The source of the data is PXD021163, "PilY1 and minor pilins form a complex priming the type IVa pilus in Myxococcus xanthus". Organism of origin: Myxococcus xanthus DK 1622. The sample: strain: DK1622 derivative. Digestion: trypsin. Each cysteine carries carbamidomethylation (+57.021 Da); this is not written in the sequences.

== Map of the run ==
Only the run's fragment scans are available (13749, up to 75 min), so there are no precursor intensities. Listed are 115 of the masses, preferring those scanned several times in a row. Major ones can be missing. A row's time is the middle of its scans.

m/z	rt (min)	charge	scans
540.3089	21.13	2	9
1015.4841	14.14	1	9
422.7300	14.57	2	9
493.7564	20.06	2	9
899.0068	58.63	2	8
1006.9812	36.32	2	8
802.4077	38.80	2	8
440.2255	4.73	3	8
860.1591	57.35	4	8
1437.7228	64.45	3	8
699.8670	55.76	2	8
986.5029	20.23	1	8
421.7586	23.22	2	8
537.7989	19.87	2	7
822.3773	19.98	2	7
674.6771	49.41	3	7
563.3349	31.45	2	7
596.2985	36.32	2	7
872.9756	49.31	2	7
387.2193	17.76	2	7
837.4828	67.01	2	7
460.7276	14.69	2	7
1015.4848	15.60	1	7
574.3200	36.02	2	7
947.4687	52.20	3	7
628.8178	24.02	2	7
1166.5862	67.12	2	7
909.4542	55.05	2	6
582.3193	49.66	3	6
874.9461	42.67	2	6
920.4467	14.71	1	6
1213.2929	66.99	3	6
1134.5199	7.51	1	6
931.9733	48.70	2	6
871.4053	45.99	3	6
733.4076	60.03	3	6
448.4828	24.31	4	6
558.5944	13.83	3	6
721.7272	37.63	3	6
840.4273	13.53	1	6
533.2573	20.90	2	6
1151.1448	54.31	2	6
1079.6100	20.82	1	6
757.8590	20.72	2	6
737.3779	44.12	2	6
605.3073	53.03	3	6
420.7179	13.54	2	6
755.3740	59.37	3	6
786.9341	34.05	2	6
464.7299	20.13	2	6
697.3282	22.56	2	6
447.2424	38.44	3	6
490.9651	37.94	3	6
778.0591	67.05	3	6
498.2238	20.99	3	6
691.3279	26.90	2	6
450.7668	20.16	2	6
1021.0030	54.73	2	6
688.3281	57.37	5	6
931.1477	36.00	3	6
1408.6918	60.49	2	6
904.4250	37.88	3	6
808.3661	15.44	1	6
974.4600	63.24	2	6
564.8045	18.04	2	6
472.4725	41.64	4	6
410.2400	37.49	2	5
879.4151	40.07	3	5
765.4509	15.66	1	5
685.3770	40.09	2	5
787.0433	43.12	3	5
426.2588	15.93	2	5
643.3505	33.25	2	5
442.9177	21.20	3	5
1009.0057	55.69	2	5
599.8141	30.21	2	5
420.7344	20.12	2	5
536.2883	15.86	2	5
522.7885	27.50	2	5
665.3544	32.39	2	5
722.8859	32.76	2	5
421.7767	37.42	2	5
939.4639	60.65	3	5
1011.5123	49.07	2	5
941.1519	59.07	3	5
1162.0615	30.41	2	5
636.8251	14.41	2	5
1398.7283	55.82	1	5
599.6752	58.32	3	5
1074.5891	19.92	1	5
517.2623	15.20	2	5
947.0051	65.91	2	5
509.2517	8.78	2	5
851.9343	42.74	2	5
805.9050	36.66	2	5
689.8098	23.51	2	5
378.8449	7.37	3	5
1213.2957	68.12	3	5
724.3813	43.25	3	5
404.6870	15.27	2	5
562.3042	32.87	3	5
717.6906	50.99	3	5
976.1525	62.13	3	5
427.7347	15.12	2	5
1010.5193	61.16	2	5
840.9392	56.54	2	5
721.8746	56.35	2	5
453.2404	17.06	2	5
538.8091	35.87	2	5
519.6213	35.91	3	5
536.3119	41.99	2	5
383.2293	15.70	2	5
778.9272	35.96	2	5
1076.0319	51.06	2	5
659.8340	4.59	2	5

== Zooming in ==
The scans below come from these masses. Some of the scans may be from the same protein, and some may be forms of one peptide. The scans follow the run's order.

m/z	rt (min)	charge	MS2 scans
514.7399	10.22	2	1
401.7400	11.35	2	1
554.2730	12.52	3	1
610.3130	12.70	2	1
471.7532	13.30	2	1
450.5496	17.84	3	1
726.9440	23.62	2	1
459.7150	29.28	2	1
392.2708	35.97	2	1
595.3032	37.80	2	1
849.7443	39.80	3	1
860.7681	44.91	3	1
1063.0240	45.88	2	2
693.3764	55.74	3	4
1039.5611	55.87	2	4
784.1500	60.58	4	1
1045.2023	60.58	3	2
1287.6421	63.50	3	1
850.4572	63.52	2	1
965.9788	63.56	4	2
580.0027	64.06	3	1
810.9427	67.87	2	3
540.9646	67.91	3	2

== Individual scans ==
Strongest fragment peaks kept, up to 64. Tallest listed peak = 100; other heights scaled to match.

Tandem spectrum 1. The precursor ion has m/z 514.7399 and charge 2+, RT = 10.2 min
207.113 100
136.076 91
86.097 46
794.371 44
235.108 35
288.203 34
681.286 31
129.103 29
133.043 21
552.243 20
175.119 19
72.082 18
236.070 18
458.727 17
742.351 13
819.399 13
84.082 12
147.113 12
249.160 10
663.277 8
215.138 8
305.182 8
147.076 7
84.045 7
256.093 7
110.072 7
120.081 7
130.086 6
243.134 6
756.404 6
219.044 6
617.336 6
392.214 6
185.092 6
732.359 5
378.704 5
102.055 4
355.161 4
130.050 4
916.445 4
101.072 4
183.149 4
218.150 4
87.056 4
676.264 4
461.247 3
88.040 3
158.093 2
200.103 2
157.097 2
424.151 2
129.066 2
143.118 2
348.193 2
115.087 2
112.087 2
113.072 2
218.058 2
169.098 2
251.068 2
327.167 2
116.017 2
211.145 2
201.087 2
Sequence: AYLECSSAK
Assignment confidence: very high, 99%
Ion assignments:
ion	m/z
y1	147.113
y2	218.150
y3	305.182
y4	392.214
y5	552.243
y6	681.286
y7	794.371
b2	235.108
b3	348.193
y1-18	129.103
y1-17	130.086
y6-18	663.277
a2	207.113
int LE-28	215.138
int LE	243.134
imm E-18	84.045
imm K-17	84.082
imm L/I	86.097
imm E	102.055
imm C(cam)	133.043
imm Y	136.076

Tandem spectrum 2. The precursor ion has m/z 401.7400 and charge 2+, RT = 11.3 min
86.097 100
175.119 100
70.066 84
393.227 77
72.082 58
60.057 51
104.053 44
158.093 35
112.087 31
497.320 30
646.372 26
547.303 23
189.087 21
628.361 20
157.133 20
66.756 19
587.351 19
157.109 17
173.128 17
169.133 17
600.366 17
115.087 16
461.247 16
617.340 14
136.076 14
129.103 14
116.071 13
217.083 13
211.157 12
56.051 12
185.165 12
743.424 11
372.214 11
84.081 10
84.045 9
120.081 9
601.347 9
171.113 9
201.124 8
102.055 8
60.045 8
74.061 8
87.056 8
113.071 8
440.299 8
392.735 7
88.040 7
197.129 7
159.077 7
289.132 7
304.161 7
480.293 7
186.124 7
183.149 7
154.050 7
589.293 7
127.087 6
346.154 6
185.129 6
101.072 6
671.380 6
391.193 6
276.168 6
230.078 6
Sequence: RVALGMR
Assignment confidence: very high, 99%
Ion assignments:
ion	m/z
y1	175.119
y5	547.303
y6	646.372
b4	440.299
b5	497.320
b6	628.361
y1-18	157.109
y1-17	158.093
y2-17	289.132
y3-17	346.154
b5-17	480.293
a6	600.366
p-18^2	392.735
p-17^2	393.227
int AL-28	157.133
int VA	171.113
int AL	185.129
imm V	72.082
imm L/I	86.097
imm M	104.053
imm R-17	112.087

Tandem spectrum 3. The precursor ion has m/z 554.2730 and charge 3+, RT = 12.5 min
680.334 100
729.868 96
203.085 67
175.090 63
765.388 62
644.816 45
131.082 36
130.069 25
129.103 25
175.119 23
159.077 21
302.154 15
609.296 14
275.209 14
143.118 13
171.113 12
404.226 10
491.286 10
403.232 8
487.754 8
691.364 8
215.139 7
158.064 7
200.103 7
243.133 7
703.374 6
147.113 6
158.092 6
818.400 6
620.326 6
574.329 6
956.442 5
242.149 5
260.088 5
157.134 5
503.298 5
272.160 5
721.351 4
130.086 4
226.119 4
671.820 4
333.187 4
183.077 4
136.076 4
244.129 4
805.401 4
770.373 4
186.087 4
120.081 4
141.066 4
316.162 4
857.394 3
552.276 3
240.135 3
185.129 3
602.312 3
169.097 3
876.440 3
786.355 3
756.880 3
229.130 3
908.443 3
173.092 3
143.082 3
Sequence: MAVAANERDEAVASAR
Assignment confidence: very high, 99%
Ion assignments:
ion	m/z
y1	175.119
y3	333.187
y4	404.226
y5	503.298
y6	574.329
y7	703.374
y8	818.400
y9^2	487.754
y10^2	552.276
y11^2	609.296
y12^2	644.816
y13^2	680.334
y14^2	729.868
y15^2	765.388
b2	203.085
b3	302.154
y1-17	158.092
y2-17	229.130
y3-17	316.162
y13-17^2	671.820
y14-17^2	721.351
y15-17^2	756.880
a2	175.090
int AS-28	131.082
int AS-18	141.066
int AA	143.082
int AV-28	143.118
int AS	159.077
int AV	171.113
int AN	186.087
int AVA	242.149

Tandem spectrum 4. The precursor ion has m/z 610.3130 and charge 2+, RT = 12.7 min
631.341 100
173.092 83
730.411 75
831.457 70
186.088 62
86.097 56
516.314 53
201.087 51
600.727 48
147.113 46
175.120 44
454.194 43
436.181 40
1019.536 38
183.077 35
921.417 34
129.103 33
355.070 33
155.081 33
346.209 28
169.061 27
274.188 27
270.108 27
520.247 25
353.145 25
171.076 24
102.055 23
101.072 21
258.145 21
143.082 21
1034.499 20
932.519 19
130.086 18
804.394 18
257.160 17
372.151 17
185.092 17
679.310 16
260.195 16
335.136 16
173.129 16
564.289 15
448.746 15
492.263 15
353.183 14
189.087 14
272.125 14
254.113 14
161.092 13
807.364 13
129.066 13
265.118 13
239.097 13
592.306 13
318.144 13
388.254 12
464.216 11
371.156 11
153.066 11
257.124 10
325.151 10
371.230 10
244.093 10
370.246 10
Sequence: EASTTVDGAQLK
Assignment confidence: very high, 99%
Ion assignments:
ion	m/z
y1	147.113
y2	260.195
y3	388.254
y5	516.314
y6	631.341
y7	730.411
y8	831.457
y10	1019.536
b2	201.087
y1-18	129.103
y1-17	130.086
y3-18	370.246
y3-17	371.230
b2-18	183.077
b3-18	270.108
b4-18	371.156
a1	102.055
a2	173.092
int GA	129.066
int ST-28	161.092
int ST-18	171.076
int ST	189.087
int DGA	244.093
int GAQ	257.124
int VDG	272.125
int DGAQ	372.151
imm L/I	86.097
imm Q	101.072

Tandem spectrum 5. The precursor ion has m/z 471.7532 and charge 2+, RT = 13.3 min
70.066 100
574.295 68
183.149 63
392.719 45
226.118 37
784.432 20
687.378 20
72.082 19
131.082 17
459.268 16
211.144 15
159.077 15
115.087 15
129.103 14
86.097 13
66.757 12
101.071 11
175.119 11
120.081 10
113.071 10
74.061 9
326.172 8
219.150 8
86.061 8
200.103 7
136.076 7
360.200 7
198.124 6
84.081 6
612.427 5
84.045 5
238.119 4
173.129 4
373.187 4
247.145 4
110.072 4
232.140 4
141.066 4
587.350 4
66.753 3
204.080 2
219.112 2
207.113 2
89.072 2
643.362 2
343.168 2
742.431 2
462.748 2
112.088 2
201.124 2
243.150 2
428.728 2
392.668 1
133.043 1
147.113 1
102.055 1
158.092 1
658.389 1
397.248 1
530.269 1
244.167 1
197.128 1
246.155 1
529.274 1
Sequence: GTPIDVQGR
Assignment confidence: very high, 99%
Ion assignments:
ion	m/z
y1	175.119
y2	232.140
y3	360.200
y4	459.268
y5	574.295
y6	687.378
y7	784.432
y7^2	392.719
b2	159.077
y1-17	158.092
b2-18	141.066
b3-18	238.119
a2	131.082
p-18^2	462.748
int PI-28	183.149
int PI	211.144
int PID	326.172
imm P	70.066
imm V	72.082
imm T	74.061
imm Q-17	84.045
imm L/I	86.097
imm Q	101.071
imm R-17	112.088

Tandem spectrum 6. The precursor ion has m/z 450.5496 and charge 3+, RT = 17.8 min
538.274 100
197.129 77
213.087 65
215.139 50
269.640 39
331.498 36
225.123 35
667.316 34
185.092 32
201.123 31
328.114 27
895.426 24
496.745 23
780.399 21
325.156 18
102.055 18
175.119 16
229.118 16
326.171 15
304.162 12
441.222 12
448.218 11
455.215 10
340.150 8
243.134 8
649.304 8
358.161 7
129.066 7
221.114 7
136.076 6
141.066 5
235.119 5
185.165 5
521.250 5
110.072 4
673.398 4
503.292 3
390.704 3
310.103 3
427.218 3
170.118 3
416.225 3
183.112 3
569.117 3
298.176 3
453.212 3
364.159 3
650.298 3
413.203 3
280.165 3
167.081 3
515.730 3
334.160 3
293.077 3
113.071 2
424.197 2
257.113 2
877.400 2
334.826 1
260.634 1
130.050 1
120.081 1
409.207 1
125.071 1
Sequence: ELDPDIEPHER
Assignment confidence: very high, 99%
Ion assignments:
ion	m/z
y1	175.119
y2	304.162
y3	441.222
y3^2	221.114
y4	538.274
y4^2	269.640
y5	667.316
y5^2	334.160
y6	780.399
y6^2	390.704
y7	895.426
y7^2	448.218
y8^2	496.745
y8^3	331.498
b2	243.134
b3	358.161
b4	455.215
y3-17	424.197
y4-17	521.250
y4-18^2	260.634
y5-18	649.304
y5-18^2	325.156
b2-18	225.123
b3-18	340.150
a1	102.055
a2	215.139
a4	427.218
int DP-28	185.092
int LD-28	201.123
int DP	213.087
int LD	229.118
int PH	235.119
int LDP	326.171
int DPD	328.114
int EPH	364.159
imm H	110.072

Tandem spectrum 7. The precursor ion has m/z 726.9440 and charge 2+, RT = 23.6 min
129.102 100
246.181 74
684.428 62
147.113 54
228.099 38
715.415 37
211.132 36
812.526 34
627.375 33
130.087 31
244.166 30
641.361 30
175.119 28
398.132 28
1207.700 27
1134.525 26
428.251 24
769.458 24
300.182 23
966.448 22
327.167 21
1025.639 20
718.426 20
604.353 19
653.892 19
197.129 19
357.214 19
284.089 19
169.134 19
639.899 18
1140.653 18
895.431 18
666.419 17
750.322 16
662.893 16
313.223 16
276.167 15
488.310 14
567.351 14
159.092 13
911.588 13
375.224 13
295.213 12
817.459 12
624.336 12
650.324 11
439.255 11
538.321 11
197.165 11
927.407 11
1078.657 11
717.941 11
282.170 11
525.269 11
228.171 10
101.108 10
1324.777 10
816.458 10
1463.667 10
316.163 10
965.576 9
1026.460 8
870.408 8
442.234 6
Sequence: KALDNVKPVLEVK
Assignment confidence: very high, 99%
Ion assignments:
ion	m/z
y1	147.113
y2	246.181
y3	375.224
y4	488.310
y6	684.428
y7	812.526
y8	911.588
y9	1025.639
y10	1140.653
y11^2	627.375
y12	1324.777
y12^2	662.893
b3	313.223
b4	428.251
b6	641.361
b7	769.458
b9	965.576
b10	1078.657
b11	1207.700
b11^2	604.353
b12^2	653.892
y1-18	129.102
y1-17	130.087
y2-18	228.171
y3-18	357.214
y6-18	666.419
b3-18	295.213
b5-17	525.269
b6-17	624.336
a1	101.108
p-18^2	717.941
p-17^2	718.426
int PV-28	169.134
int PV	197.129
int PVLE	439.255
int PVLEV	538.321

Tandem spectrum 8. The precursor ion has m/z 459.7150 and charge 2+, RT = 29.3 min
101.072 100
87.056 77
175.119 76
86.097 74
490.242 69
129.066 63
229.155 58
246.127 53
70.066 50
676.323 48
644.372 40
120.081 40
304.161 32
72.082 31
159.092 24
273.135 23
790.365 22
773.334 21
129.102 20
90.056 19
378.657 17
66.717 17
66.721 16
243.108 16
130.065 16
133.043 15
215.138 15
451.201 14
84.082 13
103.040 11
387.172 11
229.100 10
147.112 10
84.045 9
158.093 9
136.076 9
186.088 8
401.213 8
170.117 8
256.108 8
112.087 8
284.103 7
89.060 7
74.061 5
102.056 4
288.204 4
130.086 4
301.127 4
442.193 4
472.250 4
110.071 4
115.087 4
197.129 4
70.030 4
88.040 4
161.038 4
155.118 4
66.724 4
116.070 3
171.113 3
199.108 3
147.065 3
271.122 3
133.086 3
Sequence: GANWWER
Assignment confidence: very high, 99%
Ion assignments:
ion	m/z
y1	175.119
y2	304.161
y3	490.242
y4	676.323
y5	790.365
b2	129.066
b3	243.108
y1-17	158.093
y5-17	773.334
y5-17^2	387.172
a2	101.072
p-17^2	451.201
imm E-18	84.045
imm N	87.056
imm E	102.056
imm R-17	112.087
imm W	159.092

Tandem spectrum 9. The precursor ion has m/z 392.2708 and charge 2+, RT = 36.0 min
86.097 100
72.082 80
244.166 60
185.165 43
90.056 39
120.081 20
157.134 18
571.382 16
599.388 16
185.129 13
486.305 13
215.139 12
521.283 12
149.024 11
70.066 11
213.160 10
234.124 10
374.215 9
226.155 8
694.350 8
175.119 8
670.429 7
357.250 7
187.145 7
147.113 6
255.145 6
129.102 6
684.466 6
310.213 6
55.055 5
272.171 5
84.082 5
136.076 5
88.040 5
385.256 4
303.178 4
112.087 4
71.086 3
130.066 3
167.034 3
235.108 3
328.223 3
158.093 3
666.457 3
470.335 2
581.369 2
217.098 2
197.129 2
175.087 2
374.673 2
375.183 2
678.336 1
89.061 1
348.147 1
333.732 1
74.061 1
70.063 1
Sequence: VLTLLPK
Assignment confidence: very high, 99%
Ion assignments:
ion	m/z
y1	147.113
y2	244.166
y3	357.250
y4	470.335
y5	571.382
y6	684.466
b2	213.160
y1-18	129.102
y2-18	226.155
y6-18	666.457
y6-18^2	333.732
a2	185.165
int LT-28	187.145
int LT-18	197.129
int LT	215.139
int LTL-18	310.213
int LTL	328.223
imm P	70.066
imm V	72.082
imm T	74.061
imm K-17	84.082
imm L/I	86.097
Looks chimeric with: LALTIPR [z=2] - y1 175.119, b2 185.129, y2 272.171, y3 385.256, y4 486.305, y5 599.388, y6 670.429

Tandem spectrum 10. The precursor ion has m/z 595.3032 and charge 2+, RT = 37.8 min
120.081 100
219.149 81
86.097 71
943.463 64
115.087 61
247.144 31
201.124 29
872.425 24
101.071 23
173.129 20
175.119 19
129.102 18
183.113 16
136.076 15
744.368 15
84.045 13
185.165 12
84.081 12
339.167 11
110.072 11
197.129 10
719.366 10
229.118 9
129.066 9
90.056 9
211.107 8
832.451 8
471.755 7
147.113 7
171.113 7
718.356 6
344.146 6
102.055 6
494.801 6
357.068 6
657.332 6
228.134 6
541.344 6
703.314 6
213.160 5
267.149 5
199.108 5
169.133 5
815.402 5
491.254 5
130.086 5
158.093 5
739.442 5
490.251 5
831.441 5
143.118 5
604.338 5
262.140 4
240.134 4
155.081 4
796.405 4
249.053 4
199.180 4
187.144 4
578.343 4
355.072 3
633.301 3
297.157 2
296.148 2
Sequence: FVAGASFSTFR
Assignment confidence: very high, 99%
Ion assignments:
ion	m/z
y1	175.119
y5	657.332
y6	744.368
y7	815.402
y8	872.425
y9	943.463
b2	247.144
y1-17	158.093
a2	219.149
int VAG	228.134
imm F	120.081

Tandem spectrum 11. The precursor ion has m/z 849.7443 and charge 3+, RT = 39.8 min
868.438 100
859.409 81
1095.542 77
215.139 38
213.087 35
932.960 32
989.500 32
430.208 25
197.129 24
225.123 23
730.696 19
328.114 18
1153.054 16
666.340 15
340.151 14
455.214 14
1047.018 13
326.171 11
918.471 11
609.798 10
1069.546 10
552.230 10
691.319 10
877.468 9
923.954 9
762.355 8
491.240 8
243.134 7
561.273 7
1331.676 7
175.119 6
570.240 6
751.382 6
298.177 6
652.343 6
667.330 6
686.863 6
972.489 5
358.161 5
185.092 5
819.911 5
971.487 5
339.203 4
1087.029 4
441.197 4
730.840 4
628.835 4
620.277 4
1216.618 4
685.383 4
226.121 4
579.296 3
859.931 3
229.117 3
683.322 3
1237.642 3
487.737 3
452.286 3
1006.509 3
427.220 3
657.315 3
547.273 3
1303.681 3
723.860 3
Compared with scan 6, the neutral mass is about 1197.58 Da heavier. Recurring here: scan 6's b2, b3, b4 and y1. Moved by the same mass, divided by the ion's charge: scan 6's y3^2 to 819.911 (y14^2 here), y4^2 to 868.438 (y15^2 here), y5^2 to 932.960 (y16^2 here), y6^2 to 989.500 (y17^2 here), y7^2 to 1047.018 (y18^2 here).
Sequence: ELDPDIEPHERFPIPAAEMNAR
Assignment confidence: very high, 99%
Ion assignments:
ion	m/z
y1	175.119
y4	491.240
y5	620.277
y6	691.319
y7	762.355
y8	859.409
y8^2	430.208
y9	972.489
y10	1069.546
y11	1216.618
y12^2	686.863
y13^2	751.382
y14^2	819.911
y15^2	868.438
y16^2	932.960
y17^2	989.500
y18^2	1047.018
y19^2	1095.542
y19^3	730.696
y20^2	1153.054
b2	243.134
b3	358.161
b4	455.214
b5	570.240
b6	683.322
y15-17^2	859.931
y16-18^2	923.954
y19-17^2	1087.029
b2-18	225.123
b3-18	340.151
b5-18	552.230
b11-18^2	657.315
b12-18^2	730.840
a2	215.139
a4	427.220
int DP-28	185.092
int DP	213.087
int LD	229.117
int LDP	326.171
int DPD	328.114
int LDPD	441.197
int PHERF	667.330

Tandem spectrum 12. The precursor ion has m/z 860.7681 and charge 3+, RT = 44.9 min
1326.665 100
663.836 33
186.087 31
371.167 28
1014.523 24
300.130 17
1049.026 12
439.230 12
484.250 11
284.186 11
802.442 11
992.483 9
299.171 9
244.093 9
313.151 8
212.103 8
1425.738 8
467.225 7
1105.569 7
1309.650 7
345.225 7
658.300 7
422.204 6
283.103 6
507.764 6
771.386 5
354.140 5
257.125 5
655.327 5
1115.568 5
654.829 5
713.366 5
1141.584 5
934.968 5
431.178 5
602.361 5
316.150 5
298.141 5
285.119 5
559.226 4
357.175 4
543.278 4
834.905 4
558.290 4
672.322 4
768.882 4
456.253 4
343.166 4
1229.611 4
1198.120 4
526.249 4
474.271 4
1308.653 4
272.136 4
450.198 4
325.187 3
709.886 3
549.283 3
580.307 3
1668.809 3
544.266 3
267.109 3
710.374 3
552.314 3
Sequence: NANALLDSLDQVPNTPDAEKEGLR
Assignment confidence: very high, 99%
Ion assignments:
ion	m/z
y3	345.225
y4	474.271
y5	602.361
y7	802.442
y9	1014.523
y9^2	507.764
y10	1115.568
y10^2	558.290
y11	1229.611
y12	1326.665
y12^2	663.836
y13	1425.738
y13^2	713.366
y15	1668.809
y15^2	834.905
y17^2	934.968
y18^2	992.483
y19^2	1049.026
y20^2	1105.569
b2	186.087
b3	300.130
b4	371.167
b5	484.250
y4-18	456.253
y10-18^2	549.283
y12-18	1308.653
y12-18^2	654.829
y12-17^2	655.327
y14-17^2	768.882
b3-17	283.103
b4-17	354.140
b5-17	467.225
b6-17	580.307
a3	272.136
int PN	212.103
int DQ	244.093
int ANA	257.125
int LDS-18	298.141
int NAL	299.171
int PNT	313.151
int LDS	316.150
int QVP	325.187
int LDQ	357.175
int DSLD	431.178
int QVPN	439.230

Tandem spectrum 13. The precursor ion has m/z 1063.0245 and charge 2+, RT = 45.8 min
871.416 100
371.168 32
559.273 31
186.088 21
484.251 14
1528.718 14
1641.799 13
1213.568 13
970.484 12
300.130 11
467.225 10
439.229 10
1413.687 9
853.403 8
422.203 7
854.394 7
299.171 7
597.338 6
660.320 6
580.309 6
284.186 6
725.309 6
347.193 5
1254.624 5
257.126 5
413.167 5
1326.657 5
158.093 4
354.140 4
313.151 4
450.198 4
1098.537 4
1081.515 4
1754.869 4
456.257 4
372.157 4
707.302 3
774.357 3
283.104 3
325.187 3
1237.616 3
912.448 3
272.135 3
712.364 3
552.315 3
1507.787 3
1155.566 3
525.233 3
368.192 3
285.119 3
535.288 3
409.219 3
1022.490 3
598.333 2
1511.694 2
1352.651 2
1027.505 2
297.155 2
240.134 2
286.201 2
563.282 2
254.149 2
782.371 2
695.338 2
Against scan 12, this peptide measures about 455.25 Da lighter. Shared peaks include that scan's b2, b3, b4 and b5. Shifted by that mass: that scan's y7 to 347.193 (y3 here), y9 to 559.273 (y5 here), y10 to 660.320 (y6 here), y11 to 774.357 (y7 here), y12 to 871.416 (y8 here).
Sequence: NANALLDSLDQVPNTPDAEK
Assignment confidence: very high, 99%
Ion assignments:
ion	m/z
y3	347.193
y5	559.273
y6	660.320
y7	774.357
y8	871.416
y9	970.484
y10	1098.537
y11	1213.568
y12	1326.657
y13	1413.687
y14	1528.718
y15	1641.799
y16	1754.869
b2	186.088
b3	300.130
b4	371.168
b5	484.251
b6	597.338
b7	712.364
b10	1027.505
b11	1155.566
b12	1254.624
y8-18	853.403
y8-17	854.394
y10-17	1081.515
y14-17	1511.694
b3-17	283.104
b4-17	354.140
b5-17	467.225
b6-17	580.309
b7-17	695.338
b8-17	782.371
b12-17	1237.616
a2	158.093
a3	272.135
a5	456.257
int ANA	257.126
int NAL	299.171
int PNT	313.151
int QVP	325.187
int PDAE	413.167
int QVPN	439.229
int PNTPD	525.233

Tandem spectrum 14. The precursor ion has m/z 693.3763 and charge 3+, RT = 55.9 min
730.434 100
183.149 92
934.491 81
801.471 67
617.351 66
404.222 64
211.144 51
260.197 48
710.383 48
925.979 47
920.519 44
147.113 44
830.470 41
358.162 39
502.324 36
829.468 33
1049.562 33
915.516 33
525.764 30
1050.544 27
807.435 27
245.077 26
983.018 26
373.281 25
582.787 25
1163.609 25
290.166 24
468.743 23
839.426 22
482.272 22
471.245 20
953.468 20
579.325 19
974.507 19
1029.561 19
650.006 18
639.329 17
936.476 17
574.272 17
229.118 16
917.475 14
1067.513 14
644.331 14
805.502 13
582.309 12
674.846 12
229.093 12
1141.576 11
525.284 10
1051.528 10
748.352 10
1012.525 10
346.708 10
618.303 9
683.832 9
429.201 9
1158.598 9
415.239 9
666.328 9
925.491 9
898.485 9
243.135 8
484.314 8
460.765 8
Sequence: LPPRLDIDENNALDELLK
Assignment confidence: high, 95%
Ion assignments:
ion	m/z
y1	147.113
y2	260.197
y3	373.281
y4	502.324
y5	617.351
y6	730.434
y7	801.471
y8	915.516
y9	1029.561
y10	1158.598
y16^2	934.491
y17^2	983.018
b2	211.144
b6^2	346.708
b8	920.519
b8^2	460.765
b9	1049.562
b9^2	525.284
b10	1163.609
b10^2	582.309
b11^2	639.329
b12^2	674.846
y4-18	484.314
y8-17	898.485
y9-17	1012.525
y10-17	1141.576
y16-18^2	925.491
y16-17^2	925.979
y17-17^2	974.507
b12-17^2	666.328
a2	183.149
int NN	229.093
int LD	229.118
int EL	243.135
int DE	245.077
int IDE	358.162
int ALDE	429.201
int LDEL	471.245
int PRLD	482.272
int PPRLD	579.325
int PRLDID	710.383

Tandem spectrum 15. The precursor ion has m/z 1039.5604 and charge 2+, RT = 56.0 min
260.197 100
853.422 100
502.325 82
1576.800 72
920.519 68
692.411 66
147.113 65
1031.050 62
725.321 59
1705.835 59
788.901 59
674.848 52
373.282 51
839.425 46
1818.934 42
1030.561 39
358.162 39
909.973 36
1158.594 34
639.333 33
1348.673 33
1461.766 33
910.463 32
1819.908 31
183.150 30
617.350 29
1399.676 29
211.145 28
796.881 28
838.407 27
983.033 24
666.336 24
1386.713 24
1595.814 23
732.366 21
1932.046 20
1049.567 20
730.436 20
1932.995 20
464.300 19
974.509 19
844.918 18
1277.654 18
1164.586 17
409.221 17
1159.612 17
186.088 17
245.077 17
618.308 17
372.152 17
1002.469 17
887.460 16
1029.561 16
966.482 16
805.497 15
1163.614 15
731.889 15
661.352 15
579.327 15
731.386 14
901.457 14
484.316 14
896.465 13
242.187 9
The same neutral mass as scan 14, in a different charge state and at about the same time. The peaks in common include scan 14's y2, y3, y4, y5, y6, y9, y10 and y17^2.
Sequence: LPPRLDIDENNALDELLK
Assignment confidence: very high, 99%
Ion assignments:
ion	m/z
y1	147.113
y2	260.197
y3	373.282
y4	502.325
y5	617.350
y6	730.436
y9	1029.561
y10	1158.594
y12	1386.713
y17^2	983.033
b2	211.145
b4	464.300
b6	692.411
b7	805.497
b8	920.519
b9	1049.567
b10	1163.614
b11	1277.654
b11^2	639.333
b12	1348.673
b12^2	674.848
b13	1461.766
b13^2	731.386
b14	1576.800
b14^2	788.901
b15	1705.835
b15^2	853.422
b16	1818.934
b16^2	909.973
y2-18	242.187
y4-18	484.316
y17-17^2	974.509
b12-17^2	666.336
b15-17^2	844.918
b16-17^2	901.457
a2	183.150
p-18^2	1030.561
p-17^2	1031.050
int NA	186.088
int DE	245.077
int IDE	358.162
int PPRLD	579.327
b13^2 M+1	731.889

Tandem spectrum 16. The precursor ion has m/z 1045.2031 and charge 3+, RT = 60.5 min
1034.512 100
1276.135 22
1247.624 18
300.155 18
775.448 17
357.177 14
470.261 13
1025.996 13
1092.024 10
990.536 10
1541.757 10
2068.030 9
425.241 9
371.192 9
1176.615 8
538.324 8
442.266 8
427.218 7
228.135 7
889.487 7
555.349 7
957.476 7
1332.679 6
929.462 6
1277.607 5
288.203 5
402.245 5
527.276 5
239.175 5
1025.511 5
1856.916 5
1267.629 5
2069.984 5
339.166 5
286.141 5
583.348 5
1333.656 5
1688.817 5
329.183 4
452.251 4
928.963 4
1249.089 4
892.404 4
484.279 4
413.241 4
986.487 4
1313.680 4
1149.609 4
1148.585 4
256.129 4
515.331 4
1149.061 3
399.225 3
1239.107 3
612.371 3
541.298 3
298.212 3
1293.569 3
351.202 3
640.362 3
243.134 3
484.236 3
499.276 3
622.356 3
Sequence: AVGELLGPTLDPGGPAFGGNHWTNPYLNIR
Assignment confidence: very high, 99%
Ion assignments:
ion	m/z
y2	288.203
y3	402.245
y4	515.331
y6	775.448
y7	889.487
y8	990.536
y9	1176.615
y10	1313.680
y13	1541.757
y14	1688.817
y16	1856.916
y16^2	928.963
y17^2	957.476
y19	2068.030
y19^2	1034.512
y20^2	1092.024
y23^2	1247.624
y24^2	1276.135
y25^2	1332.679
b3	228.135
b4	357.177
b5	470.261
b6	583.348
b7	640.362
y19-18^2	1025.511
y19-17^2	1025.996
y23-17^2	1239.107
y24-17^2	1267.629
b4-18	339.166
b5-18	452.251
b7-18	622.356
a4	329.183
a5	442.266
a6	555.349
a7	612.371
int EL	243.134
int GPT	256.129
int VGE	286.141
int GEL	300.155
int VGEL	399.225
int GELL	413.241
int PTLD	427.218
y16^2 M+1	929.462

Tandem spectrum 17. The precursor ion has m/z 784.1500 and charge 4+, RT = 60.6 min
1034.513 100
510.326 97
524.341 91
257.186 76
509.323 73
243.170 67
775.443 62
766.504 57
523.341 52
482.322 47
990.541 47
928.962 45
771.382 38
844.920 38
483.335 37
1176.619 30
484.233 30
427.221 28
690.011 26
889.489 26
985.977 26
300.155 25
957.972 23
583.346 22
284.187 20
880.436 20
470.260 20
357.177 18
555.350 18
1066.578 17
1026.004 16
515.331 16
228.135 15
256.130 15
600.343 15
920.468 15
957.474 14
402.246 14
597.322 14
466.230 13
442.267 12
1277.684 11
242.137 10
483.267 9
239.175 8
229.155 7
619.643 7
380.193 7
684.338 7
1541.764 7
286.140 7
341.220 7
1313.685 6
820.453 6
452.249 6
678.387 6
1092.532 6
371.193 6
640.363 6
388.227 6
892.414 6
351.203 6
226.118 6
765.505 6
Same neutral mass as scan 16, at another charge and at about the same time. The peaks in common include that scan's y7, y8, y9, y10, y13, y16^2, y17^2 and y19^2.
Sequence: AVGELLGPTLDPGGPAFGGNHWTNPYLNIR
Assignment confidence: very high, 99%
Ion assignments:
ion	m/z
y3	402.246
y4	515.331
y5	678.387
y6	775.443
y6^2	388.227
y7	889.489
y8	990.541
y9	1176.619
y10	1313.685
y13	1541.764
y13^2	771.382
y14^2	844.920
y15^2	880.436
y16^2	928.962
y16^3	619.643
y17^2	957.474
y18^2	985.977
y19^2	1034.513
y19^3	690.011
b3	228.135
b4	357.177
b5	470.260
b6	583.346
b7	640.363
b11	1066.578
b14	1277.684
y19-17^2	1026.004
b5-18	452.249
b9-18	820.453
a5	442.267
a6	555.350
int GPA	226.118
int GPT	256.130
int VGE	286.140
int GEL	300.155
int LNI	341.220
int PGGPA	380.193
int PTLD	427.221
y17^2 M+1	957.972

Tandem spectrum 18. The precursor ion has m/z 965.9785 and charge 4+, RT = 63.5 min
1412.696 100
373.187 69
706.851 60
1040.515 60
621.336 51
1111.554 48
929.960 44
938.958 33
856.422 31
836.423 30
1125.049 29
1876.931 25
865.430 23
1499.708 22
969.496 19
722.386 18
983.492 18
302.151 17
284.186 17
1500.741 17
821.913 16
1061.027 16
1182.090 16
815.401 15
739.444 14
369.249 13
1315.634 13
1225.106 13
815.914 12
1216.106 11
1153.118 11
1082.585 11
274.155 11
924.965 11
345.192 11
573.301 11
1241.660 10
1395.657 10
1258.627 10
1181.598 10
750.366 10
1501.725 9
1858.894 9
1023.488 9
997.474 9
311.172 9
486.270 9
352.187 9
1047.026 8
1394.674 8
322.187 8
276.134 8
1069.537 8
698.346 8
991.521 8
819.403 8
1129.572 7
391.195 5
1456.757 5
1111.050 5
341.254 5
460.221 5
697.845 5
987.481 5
Sequence: IAALLDEGHAHLGSAGESFPFQLSPGFAGFNTPTTFR
Assignment confidence: very high, 99%
Ion assignments:
ion	m/z
y2	322.187
y5	621.336
y5^2	311.172
y6	722.386
y7	836.423
y8	983.492
y9	1040.515
y10	1111.554
y11	1258.627
y12	1315.634
y13	1412.696
y13^2	706.851
y14	1499.708
y14^2	750.366
b4	369.249
b10	991.521
b12	1241.660
b15	1456.757
b17^2	821.913
b18^2	865.430
b19	1876.931
b19^2	938.958
b20^2	987.481
b21^2	1061.027
b22^2	1125.049
b23^2	1181.598
b24^2	1225.106
y7-17	819.403
y9-17	1023.488
y13-18	1394.674
y13-17	1395.657
y13-18^2	697.845
y13-17^2	698.346
b18-18^2	856.422
b19-18	1858.894
b19-18^2	929.960
b24-18^2	1216.106
a4	341.254
int FQ	276.134
int PGF	302.151
int PFQ	373.187
int FNTP	460.221
int PFQL	486.270
int PFQLS	573.301
b23^2 M+1	1182.090

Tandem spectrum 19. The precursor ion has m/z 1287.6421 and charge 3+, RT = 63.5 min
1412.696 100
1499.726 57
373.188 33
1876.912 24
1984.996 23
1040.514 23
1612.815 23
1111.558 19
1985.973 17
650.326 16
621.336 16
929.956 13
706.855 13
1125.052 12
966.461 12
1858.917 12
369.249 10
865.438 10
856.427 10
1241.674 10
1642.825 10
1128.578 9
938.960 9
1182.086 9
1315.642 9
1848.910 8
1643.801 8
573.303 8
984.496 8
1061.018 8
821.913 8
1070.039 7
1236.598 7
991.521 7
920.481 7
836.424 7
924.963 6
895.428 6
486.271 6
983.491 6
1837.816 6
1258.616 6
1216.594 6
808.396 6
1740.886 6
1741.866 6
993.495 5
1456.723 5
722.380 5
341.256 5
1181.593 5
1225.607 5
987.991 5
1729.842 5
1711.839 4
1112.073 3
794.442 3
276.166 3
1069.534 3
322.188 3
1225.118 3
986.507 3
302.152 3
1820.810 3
The same neutral mass as scan 18, in a different charge state and at about the same time. Shared peaks include scan 18's y8, y9, y10, y11, y12, y13, y13^2 and y14.
Sequence: IAALLDEGHAHLGSAGESFPFQLSPGFAGFNTPTTFR
Assignment confidence: very high, 99%
Ion assignments:
ion	m/z
y2	322.188
y5	621.336
y6	722.380
y7	836.424
y8	983.491
y9	1040.514
y10	1111.558
y11	1258.616
y12	1315.642
y13	1412.696
y13^2	706.855
y14	1499.726
y15	1612.815
y16	1740.886
y18	1984.996
b4	369.249
b9	920.481
b10	991.521
b11	1128.578
b12	1241.674
b17	1642.825
b17^2	821.913
b18	1729.842
b18^2	865.438
b19	1876.912
b19^2	938.960
b21^2	1061.018
b22^2	1125.052
b23^2	1181.593
b24^2	1225.118
y8-17	966.461
y18-17^2	984.496
b18-18	1711.839
b18-18^2	856.427
b19-18	1858.917
b19-18^2	929.956
b24-17^2	1216.594
a4	341.256
int PGF	302.152
int PFQ	373.188
int PFQL	486.271
int PFQLS	573.303
b23^2 M+1	1182.086

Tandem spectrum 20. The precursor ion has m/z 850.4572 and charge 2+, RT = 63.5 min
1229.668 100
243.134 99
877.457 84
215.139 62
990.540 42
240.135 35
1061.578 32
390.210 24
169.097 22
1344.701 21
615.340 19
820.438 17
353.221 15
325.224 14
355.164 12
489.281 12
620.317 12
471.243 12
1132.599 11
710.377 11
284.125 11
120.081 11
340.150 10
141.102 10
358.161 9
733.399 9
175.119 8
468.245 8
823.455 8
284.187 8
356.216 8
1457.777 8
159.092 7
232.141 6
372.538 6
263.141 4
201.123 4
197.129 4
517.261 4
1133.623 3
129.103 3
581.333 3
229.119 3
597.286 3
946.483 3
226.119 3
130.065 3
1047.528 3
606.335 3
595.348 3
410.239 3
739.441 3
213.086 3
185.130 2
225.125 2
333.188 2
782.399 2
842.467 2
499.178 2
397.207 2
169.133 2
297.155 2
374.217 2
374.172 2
Sequence: LELDPAALGSLMVGTGR
Assignment confidence: very high, 99%
Ion assignments:
ion	m/z
y1	175.119
y2	232.141
y3	333.188
y4	390.210
y5	489.281
y6	620.317
y7	733.399
y8	820.438
y9	877.457
y10	990.540
y11	1061.578
y13	1229.668
y13^2	615.340
y14	1344.701
y15	1457.777
b2	243.134
b3	356.216
b4	471.243
b7	710.377
b8	823.455
y13-18^2	606.335
b2-18	225.125
a2	215.139
int PA-28	141.102
int PA	169.097
int AL	185.130
int SL	201.123
int DP	213.086
int LD	229.119
int PAA	240.135
int DPA	284.125
int ELD-18	340.150
int PAAL	353.221
int DPAA	355.164
int ELD	358.161
int LDPA	397.207
int PAALG	410.239

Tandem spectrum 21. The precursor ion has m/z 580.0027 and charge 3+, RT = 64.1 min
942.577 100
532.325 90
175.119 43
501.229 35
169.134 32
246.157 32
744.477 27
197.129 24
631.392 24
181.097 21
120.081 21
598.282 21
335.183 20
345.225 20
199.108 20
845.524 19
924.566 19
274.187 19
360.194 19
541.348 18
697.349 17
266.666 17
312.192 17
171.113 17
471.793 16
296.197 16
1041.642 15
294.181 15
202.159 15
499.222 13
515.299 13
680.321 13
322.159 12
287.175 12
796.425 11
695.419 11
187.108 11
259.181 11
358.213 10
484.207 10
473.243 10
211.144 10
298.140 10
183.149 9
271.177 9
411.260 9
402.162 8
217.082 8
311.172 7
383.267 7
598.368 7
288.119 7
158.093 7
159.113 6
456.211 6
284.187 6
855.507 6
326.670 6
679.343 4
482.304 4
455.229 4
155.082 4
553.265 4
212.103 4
Sequence: VSEANPVVPTLVPLFR
Assignment confidence: very high, 99%
Ion assignments:
ion	m/z
y1	175.119
y4	532.325
y4^2	266.666
y5	631.392
y6	744.477
y7	845.524
y8	942.577
y8^2	471.793
y9	1041.642
b2	187.108
b5	501.229
b6	598.282
b7	697.349
b8	796.425
y1-17	158.093
y4-17	515.299
y8-18	924.566
b3-18	298.140
b5-17	484.207
b7-18	679.343
b7-17	680.321
a2	159.113
int PV-28	169.134
int PT-28	171.113
int PT-18	181.097
int PL-28	183.149
int PV	197.129
int PT	199.108
int PL	211.144
int NP	212.103
int SE	217.082
int SEA	288.119
int PTL-18	294.181
int PVV	296.197
int NPV	311.172
int PTL	312.192
int PLF	358.213
int SEAN	402.162
int VPTL	411.260
imm F	120.081

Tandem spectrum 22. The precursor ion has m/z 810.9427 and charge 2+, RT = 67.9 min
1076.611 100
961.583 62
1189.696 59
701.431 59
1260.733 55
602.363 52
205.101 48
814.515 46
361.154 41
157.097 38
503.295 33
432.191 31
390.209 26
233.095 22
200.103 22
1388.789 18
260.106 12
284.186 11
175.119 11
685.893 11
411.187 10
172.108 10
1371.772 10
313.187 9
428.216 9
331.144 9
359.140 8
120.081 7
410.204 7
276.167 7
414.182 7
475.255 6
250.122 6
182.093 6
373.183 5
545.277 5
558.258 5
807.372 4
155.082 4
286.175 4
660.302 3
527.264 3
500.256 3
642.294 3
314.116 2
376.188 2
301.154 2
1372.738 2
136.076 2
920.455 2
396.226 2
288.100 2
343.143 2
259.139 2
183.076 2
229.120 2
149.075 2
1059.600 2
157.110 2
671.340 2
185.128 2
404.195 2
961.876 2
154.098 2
Sequence: TMQALDFLVVINTR
Assignment confidence: very high, 99%
Ion assignments:
ion	m/z
y1	175.119
y2	276.167
y3	390.209
y4	503.295
y5	602.363
y6	701.431
y7	814.515
y8	961.583
y9	1076.611
y10	1189.696
y11	1260.733
y12	1388.789
b2	233.095
b3	361.154
b4	432.191
b5	545.277
b6	660.302
b7	807.372
b8	920.455
y1-18	157.110
y2-17	259.139
y3-17	373.183
y12-17	1371.772
y12-18^2	685.893
b3-18	343.143
b4-18	414.182
b5-18	527.264
b6-18	642.294
a2	205.101
a4	404.195
int QA-28	172.108
int AL	185.128
int QA	200.103
int LD	229.120
int MQ	260.106
int QAL	313.187
int MQA	331.144
int LDF	376.188
int QALD	428.216
int DFLV	475.255
imm F	120.081

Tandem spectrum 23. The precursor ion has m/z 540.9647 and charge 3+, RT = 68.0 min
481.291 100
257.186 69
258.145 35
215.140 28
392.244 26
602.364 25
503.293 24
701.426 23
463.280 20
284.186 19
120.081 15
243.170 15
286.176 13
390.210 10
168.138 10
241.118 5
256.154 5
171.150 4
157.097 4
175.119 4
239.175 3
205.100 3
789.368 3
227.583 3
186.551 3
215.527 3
The same neutral mass as scan 22, at another charge and at about the same time. The peaks in common include that scan's y1, y3, y4, y5 and y6.
Sequence: TMQALDFLVVINTR
Assignment confidence: high, 90%
Ion assignments:
ion	m/z
y1	175.119
y3	390.210
y4	503.293
y5	602.364
y6	701.426
y8^2	481.291
b7-18	789.368
a2	205.100
imm F	120.081

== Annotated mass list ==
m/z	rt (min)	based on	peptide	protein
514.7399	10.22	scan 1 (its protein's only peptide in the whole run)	AYLECSSAK	DUF2378 family protein (Q1DEJ7) (rests on one peptide)
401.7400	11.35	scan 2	RVALGMR	rpsG
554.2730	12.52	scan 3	MAVAANERDEAVASAR	Uncharacterized protein (Q1D615)
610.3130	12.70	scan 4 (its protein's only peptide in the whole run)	EASTTVDGAQLK	Lipoprotein (Q1DF56) (rests on one peptide)
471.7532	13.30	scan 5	GTPIDVQGR	Uncharacterized protein (Q1D615)
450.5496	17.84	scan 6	ELDPDIEPHER	Lipoprotein (Q1D364)
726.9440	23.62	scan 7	KALDNVKPVLEVK	rpsG
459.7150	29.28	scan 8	GANWWER	nuoC
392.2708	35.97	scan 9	VLTLLPK	Uncharacterized protein (Q1D615)
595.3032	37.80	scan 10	FVAGASFSTFR	Uncharacterized protein (Q1D9P7)
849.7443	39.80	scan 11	ELDPDIEPHERFPIPAAEMNAR	Lipoprotein (Q1D364)
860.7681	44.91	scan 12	NANALLDSLDQVPNTPDAEKEGLR	Lipoprotein (Q1D364)
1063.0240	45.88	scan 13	NANALLDSLDQVPNTPDAEK	Lipoprotein (Q1D364)
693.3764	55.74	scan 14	LPPRLDIDENNALDELLK	Lipoprotein (Q1D364)
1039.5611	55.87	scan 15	LPPRLDIDENNALDELLK	Lipoprotein (Q1D364)
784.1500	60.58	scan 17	AVGELLGPTLDPGGPAFGGNHWTNPYLNIR	Lipoprotein (Q1D364)
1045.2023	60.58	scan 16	AVGELLGPTLDPGGPAFGGNHWTNPYLNIR	Lipoprotein (Q1D364)
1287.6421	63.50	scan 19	IAALLDEGHAHLGSAGESFPFQLSPGFAGFNTPTTFR	Lipoprotein (Q1D364)
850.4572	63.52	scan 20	LELDPAALGSLMVGTGR	Uncharacterized protein (Q1D9P7)
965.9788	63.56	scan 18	IAALLDEGHAHLGSAGESFPFQLSPGFAGFNTPTTFR	Lipoprotein (Q1D364)
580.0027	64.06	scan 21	VSEANPVVPTLVPLFR	nuoC
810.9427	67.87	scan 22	TMQALDFLVVINTR	Lipoprotein (Q1D364)
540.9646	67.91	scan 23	TMQALDFLVVINTR	Lipoprotein (Q1D364)

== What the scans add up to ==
- Scans 2 and 7: 2 peptides of Small ribosomal subunit protein uS7 (rpsG, Q1D778). These scans cover residues 64-76 and 96-102 of its 156 residues.
- Scans 3, 5 and 9: 3 peptides of Uncharacterized protein (MXAN_3723, Q1D615). These scans cover residues 100-115, 173-181 and 214-220 of its 242 residues.
- Scans 6, 11, 12, 13, 14, 15, 16, 17, 18, 19, 22 and 23: 8 peptides of Lipoprotein (MXAN_4747, Q1D364). These scans cover residues 89-142, 147-160, 189-225, 379-396 and 425-446 of its 447 residues.
- Scans 8 and 21: 2 peptides of NADH-quinone oxidoreductase subunit C (nuoC, Q1D8S6). These scans cover residues 73-95 of its 156 residues.
- Scans 10 and 20: 2 peptides of Uncharacterized protein (MXAN_2406, Q1D9P7). These scans cover residues 66-82 and 318-328 of its 330 residues.